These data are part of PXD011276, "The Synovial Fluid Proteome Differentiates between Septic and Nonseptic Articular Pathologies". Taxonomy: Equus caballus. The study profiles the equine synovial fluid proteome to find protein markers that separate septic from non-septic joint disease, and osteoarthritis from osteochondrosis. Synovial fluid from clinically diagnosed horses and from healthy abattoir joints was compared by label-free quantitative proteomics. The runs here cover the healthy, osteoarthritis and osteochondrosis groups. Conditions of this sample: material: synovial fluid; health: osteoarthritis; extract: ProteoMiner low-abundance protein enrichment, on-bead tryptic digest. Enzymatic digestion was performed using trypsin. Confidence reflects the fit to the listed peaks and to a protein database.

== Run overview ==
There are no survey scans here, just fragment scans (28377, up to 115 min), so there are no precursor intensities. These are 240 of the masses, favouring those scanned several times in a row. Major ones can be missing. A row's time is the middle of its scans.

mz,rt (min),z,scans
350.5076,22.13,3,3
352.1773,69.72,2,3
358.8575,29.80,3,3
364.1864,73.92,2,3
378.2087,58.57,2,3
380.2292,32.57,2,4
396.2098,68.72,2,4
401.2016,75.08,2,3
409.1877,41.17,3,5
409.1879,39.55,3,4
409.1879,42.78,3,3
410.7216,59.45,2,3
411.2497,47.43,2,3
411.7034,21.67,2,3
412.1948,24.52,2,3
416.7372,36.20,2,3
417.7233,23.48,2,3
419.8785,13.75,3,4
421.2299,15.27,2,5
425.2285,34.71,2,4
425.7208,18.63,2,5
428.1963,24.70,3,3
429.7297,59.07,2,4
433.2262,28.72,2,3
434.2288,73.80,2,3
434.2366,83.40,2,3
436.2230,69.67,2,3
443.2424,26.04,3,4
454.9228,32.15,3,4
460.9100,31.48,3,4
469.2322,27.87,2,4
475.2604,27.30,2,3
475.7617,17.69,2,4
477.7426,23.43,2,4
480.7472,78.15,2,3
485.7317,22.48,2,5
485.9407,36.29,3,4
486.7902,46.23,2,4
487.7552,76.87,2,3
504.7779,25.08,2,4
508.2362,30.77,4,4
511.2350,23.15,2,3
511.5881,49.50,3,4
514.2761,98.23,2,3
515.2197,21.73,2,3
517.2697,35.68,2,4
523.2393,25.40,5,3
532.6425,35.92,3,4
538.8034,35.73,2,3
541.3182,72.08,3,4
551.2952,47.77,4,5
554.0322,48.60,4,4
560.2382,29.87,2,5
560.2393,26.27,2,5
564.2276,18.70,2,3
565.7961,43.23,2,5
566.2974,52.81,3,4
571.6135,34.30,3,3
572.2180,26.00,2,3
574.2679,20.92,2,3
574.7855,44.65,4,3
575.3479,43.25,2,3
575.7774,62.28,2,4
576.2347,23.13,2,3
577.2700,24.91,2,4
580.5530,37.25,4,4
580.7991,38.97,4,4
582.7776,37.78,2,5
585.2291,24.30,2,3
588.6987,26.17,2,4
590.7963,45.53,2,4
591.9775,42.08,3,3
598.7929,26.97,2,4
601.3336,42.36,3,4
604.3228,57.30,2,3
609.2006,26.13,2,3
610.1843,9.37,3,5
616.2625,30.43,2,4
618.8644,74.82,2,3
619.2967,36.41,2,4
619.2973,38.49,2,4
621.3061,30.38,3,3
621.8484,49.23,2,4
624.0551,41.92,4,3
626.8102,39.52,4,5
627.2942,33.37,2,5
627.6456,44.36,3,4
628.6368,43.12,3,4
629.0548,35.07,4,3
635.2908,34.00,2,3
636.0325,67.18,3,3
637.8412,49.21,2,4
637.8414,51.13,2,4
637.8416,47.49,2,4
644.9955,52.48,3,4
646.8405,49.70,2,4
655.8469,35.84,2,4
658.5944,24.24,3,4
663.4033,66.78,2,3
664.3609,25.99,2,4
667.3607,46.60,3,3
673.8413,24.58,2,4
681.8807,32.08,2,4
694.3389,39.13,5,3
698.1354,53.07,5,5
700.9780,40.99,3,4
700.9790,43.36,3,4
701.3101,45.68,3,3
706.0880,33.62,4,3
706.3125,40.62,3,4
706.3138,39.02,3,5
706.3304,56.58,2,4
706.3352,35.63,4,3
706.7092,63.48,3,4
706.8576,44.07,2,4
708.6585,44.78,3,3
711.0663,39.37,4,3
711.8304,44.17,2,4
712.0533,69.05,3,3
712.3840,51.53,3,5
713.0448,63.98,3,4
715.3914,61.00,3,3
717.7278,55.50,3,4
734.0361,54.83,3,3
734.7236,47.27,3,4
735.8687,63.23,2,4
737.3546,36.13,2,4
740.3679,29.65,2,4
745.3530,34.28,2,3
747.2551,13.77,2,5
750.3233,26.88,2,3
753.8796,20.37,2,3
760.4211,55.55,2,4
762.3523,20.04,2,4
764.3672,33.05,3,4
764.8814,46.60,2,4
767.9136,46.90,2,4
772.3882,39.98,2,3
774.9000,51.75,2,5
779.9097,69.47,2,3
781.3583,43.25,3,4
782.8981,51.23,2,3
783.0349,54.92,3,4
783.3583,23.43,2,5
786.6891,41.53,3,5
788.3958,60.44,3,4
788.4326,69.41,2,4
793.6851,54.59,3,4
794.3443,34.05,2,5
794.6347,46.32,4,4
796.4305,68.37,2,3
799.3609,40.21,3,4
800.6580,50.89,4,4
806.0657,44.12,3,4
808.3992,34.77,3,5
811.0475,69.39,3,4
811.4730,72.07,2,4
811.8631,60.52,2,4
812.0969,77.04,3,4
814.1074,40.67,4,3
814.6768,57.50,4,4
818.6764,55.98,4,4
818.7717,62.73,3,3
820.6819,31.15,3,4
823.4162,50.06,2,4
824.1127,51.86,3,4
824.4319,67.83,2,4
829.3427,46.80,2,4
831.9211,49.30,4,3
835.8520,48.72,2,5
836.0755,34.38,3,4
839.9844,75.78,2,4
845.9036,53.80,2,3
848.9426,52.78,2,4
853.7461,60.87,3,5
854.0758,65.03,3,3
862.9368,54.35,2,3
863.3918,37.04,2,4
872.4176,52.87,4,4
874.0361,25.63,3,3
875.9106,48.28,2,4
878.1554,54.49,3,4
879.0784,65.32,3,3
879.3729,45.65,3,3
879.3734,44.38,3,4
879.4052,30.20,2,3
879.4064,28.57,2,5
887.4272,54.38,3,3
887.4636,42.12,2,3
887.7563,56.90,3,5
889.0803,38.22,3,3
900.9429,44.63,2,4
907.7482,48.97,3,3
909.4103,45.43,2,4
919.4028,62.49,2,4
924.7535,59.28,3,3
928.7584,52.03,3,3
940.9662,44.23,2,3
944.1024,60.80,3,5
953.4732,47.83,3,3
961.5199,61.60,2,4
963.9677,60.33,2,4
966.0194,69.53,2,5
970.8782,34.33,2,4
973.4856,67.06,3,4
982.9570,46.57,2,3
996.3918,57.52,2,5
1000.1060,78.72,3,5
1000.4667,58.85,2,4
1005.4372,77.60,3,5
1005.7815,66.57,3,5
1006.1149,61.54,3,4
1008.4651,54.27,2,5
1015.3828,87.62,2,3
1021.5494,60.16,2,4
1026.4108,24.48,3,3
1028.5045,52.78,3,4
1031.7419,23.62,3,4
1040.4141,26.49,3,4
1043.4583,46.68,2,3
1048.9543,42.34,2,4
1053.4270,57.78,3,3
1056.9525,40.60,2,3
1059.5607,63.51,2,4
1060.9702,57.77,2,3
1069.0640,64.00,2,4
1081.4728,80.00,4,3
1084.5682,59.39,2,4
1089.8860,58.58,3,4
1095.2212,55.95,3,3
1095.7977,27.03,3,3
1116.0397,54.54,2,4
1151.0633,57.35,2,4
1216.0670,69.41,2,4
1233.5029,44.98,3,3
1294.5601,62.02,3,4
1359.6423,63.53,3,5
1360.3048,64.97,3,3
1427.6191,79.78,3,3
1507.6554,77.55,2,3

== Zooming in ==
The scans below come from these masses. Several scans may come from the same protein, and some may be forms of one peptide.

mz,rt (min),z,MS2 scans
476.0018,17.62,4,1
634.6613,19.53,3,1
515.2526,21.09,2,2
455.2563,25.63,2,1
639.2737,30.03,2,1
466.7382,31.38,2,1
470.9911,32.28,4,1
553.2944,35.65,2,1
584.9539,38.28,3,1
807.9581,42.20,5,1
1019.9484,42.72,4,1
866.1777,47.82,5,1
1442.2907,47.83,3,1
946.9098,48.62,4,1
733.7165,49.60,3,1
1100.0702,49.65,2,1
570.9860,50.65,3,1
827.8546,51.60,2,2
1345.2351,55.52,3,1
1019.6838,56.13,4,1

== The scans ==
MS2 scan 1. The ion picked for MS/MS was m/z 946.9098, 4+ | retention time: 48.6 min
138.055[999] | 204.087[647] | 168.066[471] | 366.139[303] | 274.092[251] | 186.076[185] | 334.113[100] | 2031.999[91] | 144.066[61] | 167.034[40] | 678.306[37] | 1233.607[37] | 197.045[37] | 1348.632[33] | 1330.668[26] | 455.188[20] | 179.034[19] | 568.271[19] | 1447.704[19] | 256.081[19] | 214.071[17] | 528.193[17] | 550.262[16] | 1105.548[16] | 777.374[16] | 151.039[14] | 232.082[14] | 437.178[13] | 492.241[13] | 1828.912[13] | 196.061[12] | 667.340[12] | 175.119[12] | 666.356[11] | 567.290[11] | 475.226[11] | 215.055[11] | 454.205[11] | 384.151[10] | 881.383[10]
Sequences that fit: unassigned

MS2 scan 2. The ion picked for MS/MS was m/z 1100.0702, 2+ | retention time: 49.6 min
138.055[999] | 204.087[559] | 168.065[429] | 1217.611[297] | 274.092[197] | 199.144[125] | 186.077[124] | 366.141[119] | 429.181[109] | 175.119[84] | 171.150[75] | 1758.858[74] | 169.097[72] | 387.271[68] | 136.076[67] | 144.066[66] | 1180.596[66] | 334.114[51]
Sequences that fit:
1) VVLEPAMEIPSQTQSSDVIR (prob. 90%)
Annotation: 1217.611 = y11, 199.144 = b2, 429.181 = int(EPAM), 175.119 = y1, 171.150 = a2, 1758.858 = y16, 387.271 = y3

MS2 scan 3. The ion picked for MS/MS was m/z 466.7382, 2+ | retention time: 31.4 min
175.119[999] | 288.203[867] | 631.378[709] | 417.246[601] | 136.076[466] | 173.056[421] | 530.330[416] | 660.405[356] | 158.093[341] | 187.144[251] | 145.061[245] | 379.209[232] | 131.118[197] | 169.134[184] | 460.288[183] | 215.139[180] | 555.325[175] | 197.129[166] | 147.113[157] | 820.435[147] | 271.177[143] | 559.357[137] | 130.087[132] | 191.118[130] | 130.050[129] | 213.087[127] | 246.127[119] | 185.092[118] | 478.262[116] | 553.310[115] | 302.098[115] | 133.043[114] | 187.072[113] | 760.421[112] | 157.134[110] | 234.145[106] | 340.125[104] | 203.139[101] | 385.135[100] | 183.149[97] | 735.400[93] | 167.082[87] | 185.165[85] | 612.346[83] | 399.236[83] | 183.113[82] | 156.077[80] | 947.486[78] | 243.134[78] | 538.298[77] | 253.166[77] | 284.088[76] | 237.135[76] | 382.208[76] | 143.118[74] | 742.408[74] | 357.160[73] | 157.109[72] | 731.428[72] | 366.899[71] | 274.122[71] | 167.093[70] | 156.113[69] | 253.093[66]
Sequences that fit:
1) DGETIELR (prob. 99%)
Annotation: 175.119 = y1, 288.203 = y2, 631.378 = y5, 417.246 = y3, 173.056 = b2, 530.330 = y4, 158.093 = y1-NH3, 187.144 = int(TI-CO), 145.061 = a2, 215.139 = int(TI), 197.129 = int(TI-H2O), 271.177 = y2-NH3, 302.098 = b3, 187.072 = int(GE), 760.421 = y6, 385.135 = b4-H2O, 399.236 = y3-H2O, 243.134 = int(IE), 284.088 = b3-H2O, 742.408 = y6-H2O, 157.109 = y1-H2O
Likely also present: LC[+57.0215]TVATLR, 2+, precursor 467.27. Ions: 274.122 = b2, 460.288 = y4, 559.357 = y5, 660.405 = y6, 820.435 = y7

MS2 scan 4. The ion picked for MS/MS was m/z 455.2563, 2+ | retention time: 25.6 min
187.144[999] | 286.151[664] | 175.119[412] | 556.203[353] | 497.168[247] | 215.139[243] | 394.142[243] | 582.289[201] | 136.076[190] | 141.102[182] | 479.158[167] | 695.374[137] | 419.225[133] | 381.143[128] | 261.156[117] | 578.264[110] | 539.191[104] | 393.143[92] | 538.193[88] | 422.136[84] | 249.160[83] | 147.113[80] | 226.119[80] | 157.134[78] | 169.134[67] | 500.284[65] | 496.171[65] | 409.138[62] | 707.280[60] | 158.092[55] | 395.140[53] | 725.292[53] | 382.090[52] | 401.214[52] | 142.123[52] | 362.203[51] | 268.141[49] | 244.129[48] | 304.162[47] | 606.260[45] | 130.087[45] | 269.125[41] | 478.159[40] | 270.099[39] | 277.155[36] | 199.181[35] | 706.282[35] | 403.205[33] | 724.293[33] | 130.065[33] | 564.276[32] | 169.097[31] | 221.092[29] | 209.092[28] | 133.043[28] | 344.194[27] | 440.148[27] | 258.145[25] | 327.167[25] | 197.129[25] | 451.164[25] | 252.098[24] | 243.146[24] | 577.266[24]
Sequences that fit:
1) TLIYGTNK (prob. 95%)
Annotation: 187.144 = a2, 215.139 = b2, 582.289 = y5, 136.076 = imm. Y, 695.374 = y6, 419.225 = y4, 261.156 = y2, 147.113 = y1, 401.214 = y4-H2O, 362.203 = y3, 244.129 = y2-NH3, 130.087 = y1-NH3, 564.276 = y5-H2O, 344.194 = y3-H2O, 197.129 = b2-H2O, 243.146 = y2-H2O

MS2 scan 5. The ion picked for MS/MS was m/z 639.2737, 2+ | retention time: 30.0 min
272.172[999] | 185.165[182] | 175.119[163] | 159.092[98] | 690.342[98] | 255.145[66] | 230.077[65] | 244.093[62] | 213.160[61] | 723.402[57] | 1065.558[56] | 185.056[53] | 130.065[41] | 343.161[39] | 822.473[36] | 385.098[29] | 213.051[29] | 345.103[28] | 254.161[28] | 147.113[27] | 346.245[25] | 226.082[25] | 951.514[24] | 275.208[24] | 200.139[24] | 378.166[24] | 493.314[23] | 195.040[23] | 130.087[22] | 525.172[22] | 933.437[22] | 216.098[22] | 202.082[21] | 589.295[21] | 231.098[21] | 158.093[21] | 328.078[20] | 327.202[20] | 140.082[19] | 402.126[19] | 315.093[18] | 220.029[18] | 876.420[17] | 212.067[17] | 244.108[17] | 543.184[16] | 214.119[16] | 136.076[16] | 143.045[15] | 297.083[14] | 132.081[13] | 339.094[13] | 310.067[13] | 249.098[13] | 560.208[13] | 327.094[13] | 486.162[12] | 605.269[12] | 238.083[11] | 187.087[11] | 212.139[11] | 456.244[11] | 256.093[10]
Sequences that fit:
1) DNDGWTTTDPR (prob. 99%)
Annotation: 272.172 = y2, 175.119 = y1, 159.092 = imm. W, 690.342 = y6, 255.145 = y2-NH3, 230.077 = b2, 385.098 = b4-NH3, 213.051 = b2-NH3, 345.103 = b3, 254.161 = y2-H2O, 933.437 = y8, 202.082 = a2, 589.295 = y5, 158.093 = y1-NH3, 328.078 = b3-NH3, 402.126 = b4, 876.420 = y7, 212.067 = b2-H2O, 244.108 = int(GW), 327.094 = b3-H2O
Likely also present: LVNEVTEFAKK, 2+, precursor 639.36. Ions: 147.113 = y1, 213.160 = b2, 275.208 = y2, 327.202 = b3, 346.245 = y3, 456.244 = b4, 493.314 = y4, 723.402 = y6, 822.473 = y7, 951.514 = y8, 1065.558 = y9

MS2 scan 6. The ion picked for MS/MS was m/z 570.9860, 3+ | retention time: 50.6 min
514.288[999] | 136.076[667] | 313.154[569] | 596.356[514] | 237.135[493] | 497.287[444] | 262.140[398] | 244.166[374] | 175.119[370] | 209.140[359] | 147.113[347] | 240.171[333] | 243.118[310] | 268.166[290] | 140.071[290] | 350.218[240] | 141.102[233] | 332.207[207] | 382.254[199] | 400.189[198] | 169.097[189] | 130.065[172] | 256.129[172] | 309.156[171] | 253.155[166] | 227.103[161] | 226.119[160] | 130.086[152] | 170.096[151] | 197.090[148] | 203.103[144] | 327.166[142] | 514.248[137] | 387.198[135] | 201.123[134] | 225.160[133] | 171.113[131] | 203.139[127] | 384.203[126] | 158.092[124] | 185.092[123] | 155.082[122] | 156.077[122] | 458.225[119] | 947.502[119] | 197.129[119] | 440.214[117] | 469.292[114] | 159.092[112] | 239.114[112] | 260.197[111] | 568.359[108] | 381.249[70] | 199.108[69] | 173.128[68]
Sequences that fit:
1) HVIFVPAGSSLEDVLK (prob. 90%)
Annotation: 596.356 = b5, 237.135 = b2, 497.287 = b4, 209.140 = a2, 147.113 = y1, 268.166 = int(VPA), 350.218 = b3, 332.207 = b3-H2O, 226.119 = int(PAG), 130.086 = y1-NH3, 947.502 = y9, 469.292 = a4, 260.197 = y2, 568.359 = a5

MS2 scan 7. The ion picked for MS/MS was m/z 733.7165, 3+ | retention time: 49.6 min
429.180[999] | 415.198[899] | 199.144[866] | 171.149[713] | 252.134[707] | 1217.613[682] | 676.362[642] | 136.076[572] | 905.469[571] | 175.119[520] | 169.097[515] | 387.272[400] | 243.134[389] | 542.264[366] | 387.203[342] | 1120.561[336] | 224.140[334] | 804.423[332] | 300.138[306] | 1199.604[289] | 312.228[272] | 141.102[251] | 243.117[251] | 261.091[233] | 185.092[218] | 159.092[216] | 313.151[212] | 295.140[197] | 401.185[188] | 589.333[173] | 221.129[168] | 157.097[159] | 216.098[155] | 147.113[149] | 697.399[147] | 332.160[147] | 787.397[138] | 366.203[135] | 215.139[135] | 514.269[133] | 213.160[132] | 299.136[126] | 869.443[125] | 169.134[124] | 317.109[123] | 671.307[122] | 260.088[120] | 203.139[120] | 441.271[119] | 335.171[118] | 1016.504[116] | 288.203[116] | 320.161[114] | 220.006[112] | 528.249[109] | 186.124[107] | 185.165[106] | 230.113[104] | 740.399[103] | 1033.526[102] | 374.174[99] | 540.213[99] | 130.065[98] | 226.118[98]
The same neutral mass as scan 2, in a different charge state and at about the same time. The peaks in common include that scan's b2, y1, y3 and y11.
Sequences that fit:
1) VVLEPAMEIPSQTQSSDVIR (prob. 99%)
Annotation: 429.180 = int(EPAM), 199.144 = b2, 171.149 = a2, 1217.613 = y11, 676.362 = y6, 905.469 = y8, 175.119 = y1, 387.272 = y3, 542.264 = int(PAMEI), 1120.561 = y10, 804.423 = y7, 300.138 = int(PAM), 1199.604 = y11-H2O, 312.228 = b3, 313.151 = int(PSQ), 295.140 = int(PSQ-H2O), 589.333 = y5, 787.397 = y7-NH3, 869.443 = b8, 441.271 = b4, 1016.504 = y9-NH3, 288.203 = y2, 740.399 = b7, 1033.526 = y9, 374.174 = int(MEI)

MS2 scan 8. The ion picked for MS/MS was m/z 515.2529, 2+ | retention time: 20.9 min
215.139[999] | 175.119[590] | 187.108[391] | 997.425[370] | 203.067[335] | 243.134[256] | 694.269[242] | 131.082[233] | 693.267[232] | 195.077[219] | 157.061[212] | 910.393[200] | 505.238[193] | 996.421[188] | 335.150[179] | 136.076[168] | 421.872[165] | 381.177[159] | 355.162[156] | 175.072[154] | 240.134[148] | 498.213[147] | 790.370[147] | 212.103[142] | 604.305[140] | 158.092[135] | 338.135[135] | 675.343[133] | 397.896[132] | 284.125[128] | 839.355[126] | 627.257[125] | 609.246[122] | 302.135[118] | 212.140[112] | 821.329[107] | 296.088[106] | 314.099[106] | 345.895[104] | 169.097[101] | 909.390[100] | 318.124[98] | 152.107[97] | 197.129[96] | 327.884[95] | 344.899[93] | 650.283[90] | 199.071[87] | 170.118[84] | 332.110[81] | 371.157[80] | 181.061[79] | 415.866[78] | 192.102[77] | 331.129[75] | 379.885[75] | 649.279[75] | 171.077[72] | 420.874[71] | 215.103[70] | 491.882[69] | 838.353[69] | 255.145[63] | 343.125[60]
Sequences that fit:
1) [+26.0157]-VNDAVTNDR (prob. 85%)
Annotation: 175.119 = y1, 505.238 = y4, 355.162 = b3, 240.134 = b2, 790.370 = y7, 604.305 = y5, 158.092 = y1-NH3, 338.135 = b3-NH3, 675.343 = y6, 212.140 = a2, 838.353 = b8-NH3

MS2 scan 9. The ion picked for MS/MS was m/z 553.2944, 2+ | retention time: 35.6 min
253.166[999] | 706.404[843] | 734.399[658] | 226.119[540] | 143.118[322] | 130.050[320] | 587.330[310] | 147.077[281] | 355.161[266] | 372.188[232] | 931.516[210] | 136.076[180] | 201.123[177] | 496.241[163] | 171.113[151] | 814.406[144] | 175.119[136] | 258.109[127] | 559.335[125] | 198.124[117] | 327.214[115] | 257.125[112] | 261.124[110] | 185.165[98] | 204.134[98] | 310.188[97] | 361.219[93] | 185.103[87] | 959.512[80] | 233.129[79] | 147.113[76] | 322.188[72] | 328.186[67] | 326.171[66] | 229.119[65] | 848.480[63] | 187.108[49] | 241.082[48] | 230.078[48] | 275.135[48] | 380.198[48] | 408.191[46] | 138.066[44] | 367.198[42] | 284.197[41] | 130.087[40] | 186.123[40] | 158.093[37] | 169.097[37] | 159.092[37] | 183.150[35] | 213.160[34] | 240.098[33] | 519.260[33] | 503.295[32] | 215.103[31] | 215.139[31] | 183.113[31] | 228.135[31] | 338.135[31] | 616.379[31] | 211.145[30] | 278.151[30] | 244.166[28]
Sequences that fit:
1) [+57.0215]-IRPYFPQQ (prob. 90%)
Annotation: 706.404 = a5, 734.399 = b5, 143.118 = a1, 130.050 = y1-NH3, 587.330 = b4, 147.077 = y1, 355.161 = y3-NH3, 372.188 = y3, 931.516 = a7, 136.076 = imm. Y, 171.113 = b1, 258.109 = y2-NH3, 559.335 = a4, 327.214 = b2, 257.125 = y2-H2O, 310.188 = b2-NH3, 959.512 = b7, 275.135 = y2, 408.191 = int(PYF), 519.260 = y4

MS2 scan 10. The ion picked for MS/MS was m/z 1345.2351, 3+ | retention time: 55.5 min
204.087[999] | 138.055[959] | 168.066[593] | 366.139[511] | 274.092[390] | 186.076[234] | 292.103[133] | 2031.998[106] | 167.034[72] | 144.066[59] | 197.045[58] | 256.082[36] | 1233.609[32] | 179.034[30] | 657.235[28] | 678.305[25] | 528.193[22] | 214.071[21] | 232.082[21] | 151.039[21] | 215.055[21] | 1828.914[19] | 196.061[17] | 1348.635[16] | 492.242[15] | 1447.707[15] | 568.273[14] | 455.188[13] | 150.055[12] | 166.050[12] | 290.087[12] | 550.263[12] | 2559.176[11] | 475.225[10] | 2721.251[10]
Sequences that fit: unknown

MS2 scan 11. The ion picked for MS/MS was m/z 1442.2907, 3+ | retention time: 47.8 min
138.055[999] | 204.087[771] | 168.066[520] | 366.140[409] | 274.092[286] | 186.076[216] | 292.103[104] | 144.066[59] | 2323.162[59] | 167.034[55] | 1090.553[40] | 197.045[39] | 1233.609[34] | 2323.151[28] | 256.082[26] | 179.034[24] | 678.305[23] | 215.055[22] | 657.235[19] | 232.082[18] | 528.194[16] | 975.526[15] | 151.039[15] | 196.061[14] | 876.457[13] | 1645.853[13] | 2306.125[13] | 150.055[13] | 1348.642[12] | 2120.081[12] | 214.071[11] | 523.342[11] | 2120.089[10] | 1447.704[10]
Sequences that fit:
1) YKGTAGNALVDGASQLVGEN[+2204.7724]R (prob. 90%)
Annotation: 138.055 = HexNAc fragment oxonium, 204.087 = HexNAc oxonium, 168.066 = HexNAc-2H2O oxonium, 366.140 = HexHexNAc oxonium, 274.092 = NeuAc-H2O oxonium, 186.076 = HexNAc-H2O oxonium, 292.103 = NeuAc oxonium, 144.066 = HexNAc fragment oxonium, 1090.553 = b11, 2323.151 = Y1, 657.235 = HexHexNAcNeuAc oxonium, 528.194 = Hex2HexNAc oxonium, 975.526 = b10, 876.457 = b9, 1645.853 = b17, 2120.081 = Y0

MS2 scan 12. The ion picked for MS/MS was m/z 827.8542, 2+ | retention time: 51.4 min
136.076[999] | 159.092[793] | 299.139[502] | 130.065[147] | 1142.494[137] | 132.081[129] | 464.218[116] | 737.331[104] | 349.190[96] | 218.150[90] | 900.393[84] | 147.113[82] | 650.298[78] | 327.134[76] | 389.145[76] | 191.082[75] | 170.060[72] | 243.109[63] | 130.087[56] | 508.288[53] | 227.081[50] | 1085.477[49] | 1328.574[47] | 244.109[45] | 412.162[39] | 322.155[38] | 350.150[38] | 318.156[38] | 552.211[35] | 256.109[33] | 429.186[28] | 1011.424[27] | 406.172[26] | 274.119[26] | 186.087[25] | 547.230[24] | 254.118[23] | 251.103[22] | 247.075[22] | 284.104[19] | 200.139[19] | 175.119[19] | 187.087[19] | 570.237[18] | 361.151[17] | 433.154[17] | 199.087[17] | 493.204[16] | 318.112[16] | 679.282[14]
Sequences that fit:
1) YYWGGQYSWDMAK (prob. 99%)
Annotation: 136.076 = imm. Y, 159.092 = imm. W, 299.139 = a2, 1142.494 = y10, 464.218 = y4, 737.331 = y6, 349.190 = y3, 218.150 = y2, 900.393 = y7, 147.113 = y1, 650.298 = y5, 327.134 = b2, 389.145 = int(SWD), 243.109 = int(GGQ), 130.087 = y1-NH3, 1085.477 = y9, 1328.574 = y11, 244.109 = int(WG), 322.155 = int(YW-CO), 350.150 = int(YW), 552.211 = int(YSWD), 256.109 = int(SW-H2O), 429.186 = int(WGGQ), 1011.424 = y8-NH3, 406.172 = int(GGQY), 274.119 = int(SW), 186.087 = int(GQ), 251.103 = int(YS), 247.075 = int(DM), 200.139 = y2-H2O, 570.237 = b4, 433.154 = int(WDM), 318.112 = int(DMA)

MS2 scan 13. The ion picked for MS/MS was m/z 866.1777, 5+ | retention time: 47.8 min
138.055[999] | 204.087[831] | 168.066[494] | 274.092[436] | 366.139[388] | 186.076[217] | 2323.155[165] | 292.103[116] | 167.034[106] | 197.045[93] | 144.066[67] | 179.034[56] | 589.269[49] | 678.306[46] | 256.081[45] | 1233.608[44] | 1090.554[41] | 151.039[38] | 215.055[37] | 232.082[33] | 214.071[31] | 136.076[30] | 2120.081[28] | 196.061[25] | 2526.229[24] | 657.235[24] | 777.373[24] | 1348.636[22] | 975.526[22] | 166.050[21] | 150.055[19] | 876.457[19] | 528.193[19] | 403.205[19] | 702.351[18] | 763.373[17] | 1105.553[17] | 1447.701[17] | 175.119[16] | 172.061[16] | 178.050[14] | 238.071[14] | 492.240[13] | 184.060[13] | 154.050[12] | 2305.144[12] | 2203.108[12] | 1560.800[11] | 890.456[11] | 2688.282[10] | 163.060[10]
Sequences that fit:
1) YKGTAGNALVDGASQLVGEN[+2204.7724]R picked at isotope +2 (prob. 90%)
Annotation: 138.055 = HexNAc fragment oxonium, 204.087 = HexNAc oxonium, 168.066 = HexNAc-2H2O oxonium, 274.092 = NeuAc-H2O oxonium, 366.139 = HexHexNAc oxonium, 186.076 = HexNAc-H2O oxonium, 2323.155 = Y1, 292.103 = NeuAc oxonium, 144.066 = HexNAc fragment oxonium, 1090.554 = b11, 136.076 = imm. Y, 2120.081 = Y0, 2526.229 = Y2, 657.235 = HexHexNAcNeuAc oxonium, 975.526 = b10, 876.457 = b9, 528.193 = Hex2HexNAc oxonium, 763.373 = b8, 175.119 = y1, 2688.282 = Y3

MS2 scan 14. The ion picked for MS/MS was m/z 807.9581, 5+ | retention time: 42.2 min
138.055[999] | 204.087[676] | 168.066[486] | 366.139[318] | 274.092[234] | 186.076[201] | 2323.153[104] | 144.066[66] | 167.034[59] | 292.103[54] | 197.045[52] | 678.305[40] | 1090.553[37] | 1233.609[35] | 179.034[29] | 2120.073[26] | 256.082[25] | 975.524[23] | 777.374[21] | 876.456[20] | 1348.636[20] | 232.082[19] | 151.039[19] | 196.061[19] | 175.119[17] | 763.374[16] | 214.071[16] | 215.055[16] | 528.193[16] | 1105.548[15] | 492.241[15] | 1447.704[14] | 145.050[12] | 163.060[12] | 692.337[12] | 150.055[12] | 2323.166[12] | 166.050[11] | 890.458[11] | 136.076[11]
Sequences that fit:
1) YKGTAGNALVDGASQLVGEN[+1913.6770]R picked at isotope +2 (prob. 90%)
Annotation: 138.055 = HexNAc fragment oxonium, 204.087 = HexNAc oxonium, 168.066 = HexNAc-2H2O oxonium, 366.139 = HexHexNAc oxonium, 274.092 = NeuAc-H2O oxonium, 186.076 = HexNAc-H2O oxonium, 2323.153 = Y1, 144.066 = HexNAc fragment oxonium, 292.103 = NeuAc oxonium, 1090.553 = b11, 2120.073 = Y0, 975.524 = b10, 876.456 = b9, 175.119 = y1, 763.374 = b8, 528.193 = Hex2HexNAc oxonium, 692.337 = b7, 136.076 = imm. Y

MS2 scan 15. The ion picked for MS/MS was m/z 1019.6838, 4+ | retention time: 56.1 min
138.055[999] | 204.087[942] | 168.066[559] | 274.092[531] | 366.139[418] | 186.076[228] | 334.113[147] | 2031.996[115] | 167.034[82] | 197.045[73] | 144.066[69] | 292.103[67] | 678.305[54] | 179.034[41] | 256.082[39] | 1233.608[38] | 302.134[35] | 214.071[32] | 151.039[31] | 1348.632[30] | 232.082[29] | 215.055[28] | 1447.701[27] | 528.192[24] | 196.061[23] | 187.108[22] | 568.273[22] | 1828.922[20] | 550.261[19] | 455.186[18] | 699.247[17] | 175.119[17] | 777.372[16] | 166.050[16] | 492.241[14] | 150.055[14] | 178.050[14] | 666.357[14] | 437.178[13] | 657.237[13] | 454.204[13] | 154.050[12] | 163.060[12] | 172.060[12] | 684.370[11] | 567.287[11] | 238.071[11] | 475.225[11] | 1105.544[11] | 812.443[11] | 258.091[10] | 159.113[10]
Sequences that fit: unidentified

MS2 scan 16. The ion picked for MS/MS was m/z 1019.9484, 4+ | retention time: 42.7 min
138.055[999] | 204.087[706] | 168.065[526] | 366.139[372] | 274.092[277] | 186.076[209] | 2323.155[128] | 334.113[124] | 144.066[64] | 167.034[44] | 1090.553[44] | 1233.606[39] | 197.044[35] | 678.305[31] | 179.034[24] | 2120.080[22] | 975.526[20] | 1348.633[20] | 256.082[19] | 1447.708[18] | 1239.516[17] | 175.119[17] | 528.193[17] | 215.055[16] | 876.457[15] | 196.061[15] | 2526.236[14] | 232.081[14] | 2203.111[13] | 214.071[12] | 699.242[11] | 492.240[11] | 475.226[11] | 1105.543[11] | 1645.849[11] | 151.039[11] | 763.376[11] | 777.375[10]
Sequences that fit:
1) YKGTAGNALVDGASQLVGENR, glycosylated (about 1956 Da of glycan, composition uncertain), taking the precursor as the M+1 isotope peak (prob. 90%)
Annotation: 138.055 = HexNAc fragment oxonium, 204.087 = HexNAc oxonium, 168.065 = HexNAc-2H2O oxonium, 366.139 = HexHexNAc oxonium, 186.076 = HexNAc-H2O oxonium, 2323.155 = Y1, 144.066 = HexNAc fragment oxonium, 1090.553 = b11, 2120.080 = Y0, 975.526 = b10, 175.119 = y1, 528.193 = Hex2HexNAc oxonium, 876.457 = b9, 2526.236 = Y2, 475.226 = y4, 1645.849 = b17, 763.376 = b8

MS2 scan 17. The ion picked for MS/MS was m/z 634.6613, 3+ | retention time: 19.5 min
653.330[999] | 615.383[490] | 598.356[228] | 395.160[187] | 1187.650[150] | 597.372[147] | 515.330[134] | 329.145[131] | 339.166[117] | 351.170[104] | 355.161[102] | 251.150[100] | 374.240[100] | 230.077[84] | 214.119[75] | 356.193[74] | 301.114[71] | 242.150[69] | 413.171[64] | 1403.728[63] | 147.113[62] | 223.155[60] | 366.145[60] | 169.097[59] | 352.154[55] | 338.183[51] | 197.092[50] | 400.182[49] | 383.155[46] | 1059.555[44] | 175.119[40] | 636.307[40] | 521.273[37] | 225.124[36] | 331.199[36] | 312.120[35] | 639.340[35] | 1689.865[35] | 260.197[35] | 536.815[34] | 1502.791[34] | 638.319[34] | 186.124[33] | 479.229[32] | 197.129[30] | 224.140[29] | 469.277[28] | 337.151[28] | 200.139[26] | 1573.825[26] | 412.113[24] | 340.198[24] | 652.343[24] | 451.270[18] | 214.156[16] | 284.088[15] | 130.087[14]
Sequences that fit:
1) VNDAVTN[+0.9840]DRVQTTRPSK (prob. 95%)
Annotation: 1187.650 = y10, 329.145 = b3, 214.119 = b2, 1403.728 = y12, 147.113 = y1, 197.092 = b2-NH3, 400.182 = b4, 383.155 = b4-NH3, 331.199 = y3, 312.120 = b3-NH3, 536.815 = y9 2+, 1502.791 = y13, 186.124 = a2, 1573.825 = y14, 130.087 = y1-NH3

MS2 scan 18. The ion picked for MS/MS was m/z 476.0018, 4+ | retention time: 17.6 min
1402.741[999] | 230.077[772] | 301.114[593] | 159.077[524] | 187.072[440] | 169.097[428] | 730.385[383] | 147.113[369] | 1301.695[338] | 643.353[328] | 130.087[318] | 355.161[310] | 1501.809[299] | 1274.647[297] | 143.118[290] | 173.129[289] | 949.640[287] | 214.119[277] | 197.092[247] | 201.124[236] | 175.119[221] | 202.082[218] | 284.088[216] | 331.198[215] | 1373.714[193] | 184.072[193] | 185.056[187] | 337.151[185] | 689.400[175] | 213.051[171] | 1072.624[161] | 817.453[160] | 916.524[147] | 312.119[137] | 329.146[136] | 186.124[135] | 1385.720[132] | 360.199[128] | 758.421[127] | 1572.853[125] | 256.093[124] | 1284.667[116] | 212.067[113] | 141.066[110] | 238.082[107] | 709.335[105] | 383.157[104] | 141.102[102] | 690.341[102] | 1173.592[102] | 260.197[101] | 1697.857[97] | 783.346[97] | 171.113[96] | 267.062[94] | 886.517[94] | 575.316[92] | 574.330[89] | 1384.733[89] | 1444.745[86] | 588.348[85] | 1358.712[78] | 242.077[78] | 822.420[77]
Against scan 17, this peptide measures about 0.98 Da lighter. Recurring here: scan 17's b2, b3, y1 and y3. Shifted by that mass: that scan's y12 to 1402.741, y13 to 1501.809, y14 to 1572.853.
Sequences that fit:
1) VNDAVTNDRVQTTRPSK (prob. 99%)
Annotation: 1402.741 = y12, 301.114 = int(NDA), 147.113 = y1, 1301.695 = y11, 130.087 = y1-NH3, 1501.809 = y13, 214.119 = b2, 197.092 = b2-NH3, 331.198 = y3, 689.400 = y6, 1072.624 = y9, 817.453 = y7, 916.524 = y8, 312.119 = b3-NH3, 329.146 = b3, 186.124 = a2, 1385.720 = y12-NH3, 1572.853 = y14, 1284.667 = y11-NH3, 383.157 = b4-NH3, 1384.733 = y12-H2O, 588.348 = y5

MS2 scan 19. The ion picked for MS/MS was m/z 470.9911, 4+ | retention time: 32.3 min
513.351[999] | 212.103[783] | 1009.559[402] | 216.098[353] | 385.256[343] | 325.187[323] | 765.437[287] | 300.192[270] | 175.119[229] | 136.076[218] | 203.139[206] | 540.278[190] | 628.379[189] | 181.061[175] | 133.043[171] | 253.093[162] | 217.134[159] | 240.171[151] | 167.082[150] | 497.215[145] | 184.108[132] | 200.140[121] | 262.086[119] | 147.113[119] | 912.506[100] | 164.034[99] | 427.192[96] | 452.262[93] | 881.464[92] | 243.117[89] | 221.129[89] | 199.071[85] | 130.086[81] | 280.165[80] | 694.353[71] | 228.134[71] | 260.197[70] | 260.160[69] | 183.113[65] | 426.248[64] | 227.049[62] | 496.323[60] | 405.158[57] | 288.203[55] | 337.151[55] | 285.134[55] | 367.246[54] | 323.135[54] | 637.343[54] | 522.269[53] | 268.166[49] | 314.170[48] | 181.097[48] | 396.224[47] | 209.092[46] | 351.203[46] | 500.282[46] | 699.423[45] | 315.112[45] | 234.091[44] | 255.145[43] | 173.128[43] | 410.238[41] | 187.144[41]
Sequences that fit:
1) SQPNLATC[+57.0215]PFHDPLRK (prob. 99%)
Annotation: 513.351 = y4, 1009.559 = y8, 216.098 = b2, 325.187 = int(PNL), 765.437 = y6, 540.278 = b5, 628.379 = y5, 133.043 = imm. C(cam), 497.215 = int(PFHD), 200.140 = y3-NH3 2+, 147.113 = y1, 912.506 = y7, 427.192 = b4, 199.071 = b2-NH3, 130.086 = y1-NH3, 694.353 = b7-H2O, 496.323 = y4-NH3, 405.158 = int(C[+57.0215]PF), 367.246 = int(PLR), 522.269 = b5-H2O, 396.224 = int(PNLA)

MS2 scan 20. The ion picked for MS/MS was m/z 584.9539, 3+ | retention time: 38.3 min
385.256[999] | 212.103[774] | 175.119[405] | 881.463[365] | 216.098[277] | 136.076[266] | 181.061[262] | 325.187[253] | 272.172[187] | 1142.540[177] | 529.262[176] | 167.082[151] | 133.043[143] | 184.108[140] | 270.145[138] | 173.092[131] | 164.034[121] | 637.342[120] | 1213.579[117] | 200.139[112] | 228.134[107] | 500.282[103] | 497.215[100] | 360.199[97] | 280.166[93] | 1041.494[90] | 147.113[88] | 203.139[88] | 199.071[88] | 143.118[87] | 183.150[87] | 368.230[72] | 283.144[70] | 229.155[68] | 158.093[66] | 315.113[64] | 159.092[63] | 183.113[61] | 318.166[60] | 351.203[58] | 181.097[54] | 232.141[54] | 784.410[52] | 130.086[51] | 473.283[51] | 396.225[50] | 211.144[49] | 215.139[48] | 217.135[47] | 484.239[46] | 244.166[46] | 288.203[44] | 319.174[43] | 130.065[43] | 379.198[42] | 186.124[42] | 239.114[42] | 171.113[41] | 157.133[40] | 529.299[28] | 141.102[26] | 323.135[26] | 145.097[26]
Against scan 19, this peptide measures about 128.10 Da lighter. Recurring here: scan 19's b2. Shifted by that mass: scan 19's y4 to 385.256 (y3 here), y5 to 500.282 (y4 here), y6 to 637.342 (y5 here), y7 to 784.410 (y6 here), y8 to 881.463 (y7 here).
Sequences that fit:
1) SQPNLATC[+57.0215]PFHDPLR (prob. 99%)
Annotation: 385.256 = y3, 175.119 = y1, 881.463 = y7, 216.098 = b2, 325.187 = int(PNL), 1142.540 = y9, 133.043 = imm. C(cam), 637.342 = y5, 1213.579 = y10, 500.282 = y4, 497.215 = int(PFHD), 1041.494 = y8, 199.071 = b2-NH3, 368.230 = y3-NH3, 158.093 = y1-NH3, 784.410 = y6, 396.225 = int(PNLA), 288.203 = y2, 319.174 = y5 2+

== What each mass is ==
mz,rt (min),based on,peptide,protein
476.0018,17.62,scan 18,VNDAVTNDRVQTTRPSK,a variant or close relative of IGL
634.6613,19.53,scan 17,VNDAVTN[+0.9840]DRVQTTRPSK,a variant or close relative of IGL
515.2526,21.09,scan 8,[+26.0157]-VNDAVTNDR,a variant or close relative of IGL
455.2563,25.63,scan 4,TLIYGTNK,a variant or close relative of IGL
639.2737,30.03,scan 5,DNDGWTTTDPR,FGB
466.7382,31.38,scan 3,DGETIELR,TCN2
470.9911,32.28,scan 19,SQPNLATC[+57.0215]PFHDPLRK,CST3
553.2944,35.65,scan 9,[+57.0215]-IRPYFPQQ,FGB
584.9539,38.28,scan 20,SQPNLATC[+57.0215]PFHDPLR,CST3
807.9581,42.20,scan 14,YKGTAGNALVDGASQLVGEN[+1913.6770]R picked at isotope +2,FGB
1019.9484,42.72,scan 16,"YKGTAGNALVDGASQLVGENR carrying about 1956 Da of N-glycan of unsettled composition, taking the precursor as the M+1 isotope peak",FGB
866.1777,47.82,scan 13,YKGTAGNALVDGASQLVGEN[+2204.7724]R picked at isotope +2,FGB
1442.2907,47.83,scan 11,YKGTAGNALVDGASQLVGEN[+2204.7724]R,FGB
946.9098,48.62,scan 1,unlabelled,-
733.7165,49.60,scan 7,VVLEPAMEIPSQTQSSDVIR,TCN2
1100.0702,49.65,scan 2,VVLEPAMEIPSQTQSSDVIR,TCN2
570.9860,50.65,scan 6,HVIFVPAGSSLEDVLK,TCN2
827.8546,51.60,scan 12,YYWGGQYSWDMAK,FGB
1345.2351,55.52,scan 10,unlabelled,-
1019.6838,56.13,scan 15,unlabelled,-

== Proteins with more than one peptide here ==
- Scans 2, 3, 6 and 7: 3 peptides of Transcobalamin-2 (TCN2, A0A9L0TR27). These scans cover residues 524-543, 557-572 and 628-635 of its 639 residues.
- Scans 4, 8, 17 and 18: 3 peptides of Immmunoglobulin lambda light chain variable region (IGL, A0A0A1E470) or of its close relatives.
- Scans 5, 9, 11, 12, 13, 14 and 16: 4 peptides of Fibrinogen beta chain (FGB, F6PH38). These scans cover residues 379-399, 415-425, 450-462 and 488-495 of its 495 residues.
- Scans 19 and 20: 2 peptides of Cystatin C (CST3, A0A3Q2I5T2). These scans cover residues 101-116 of its 142 residues.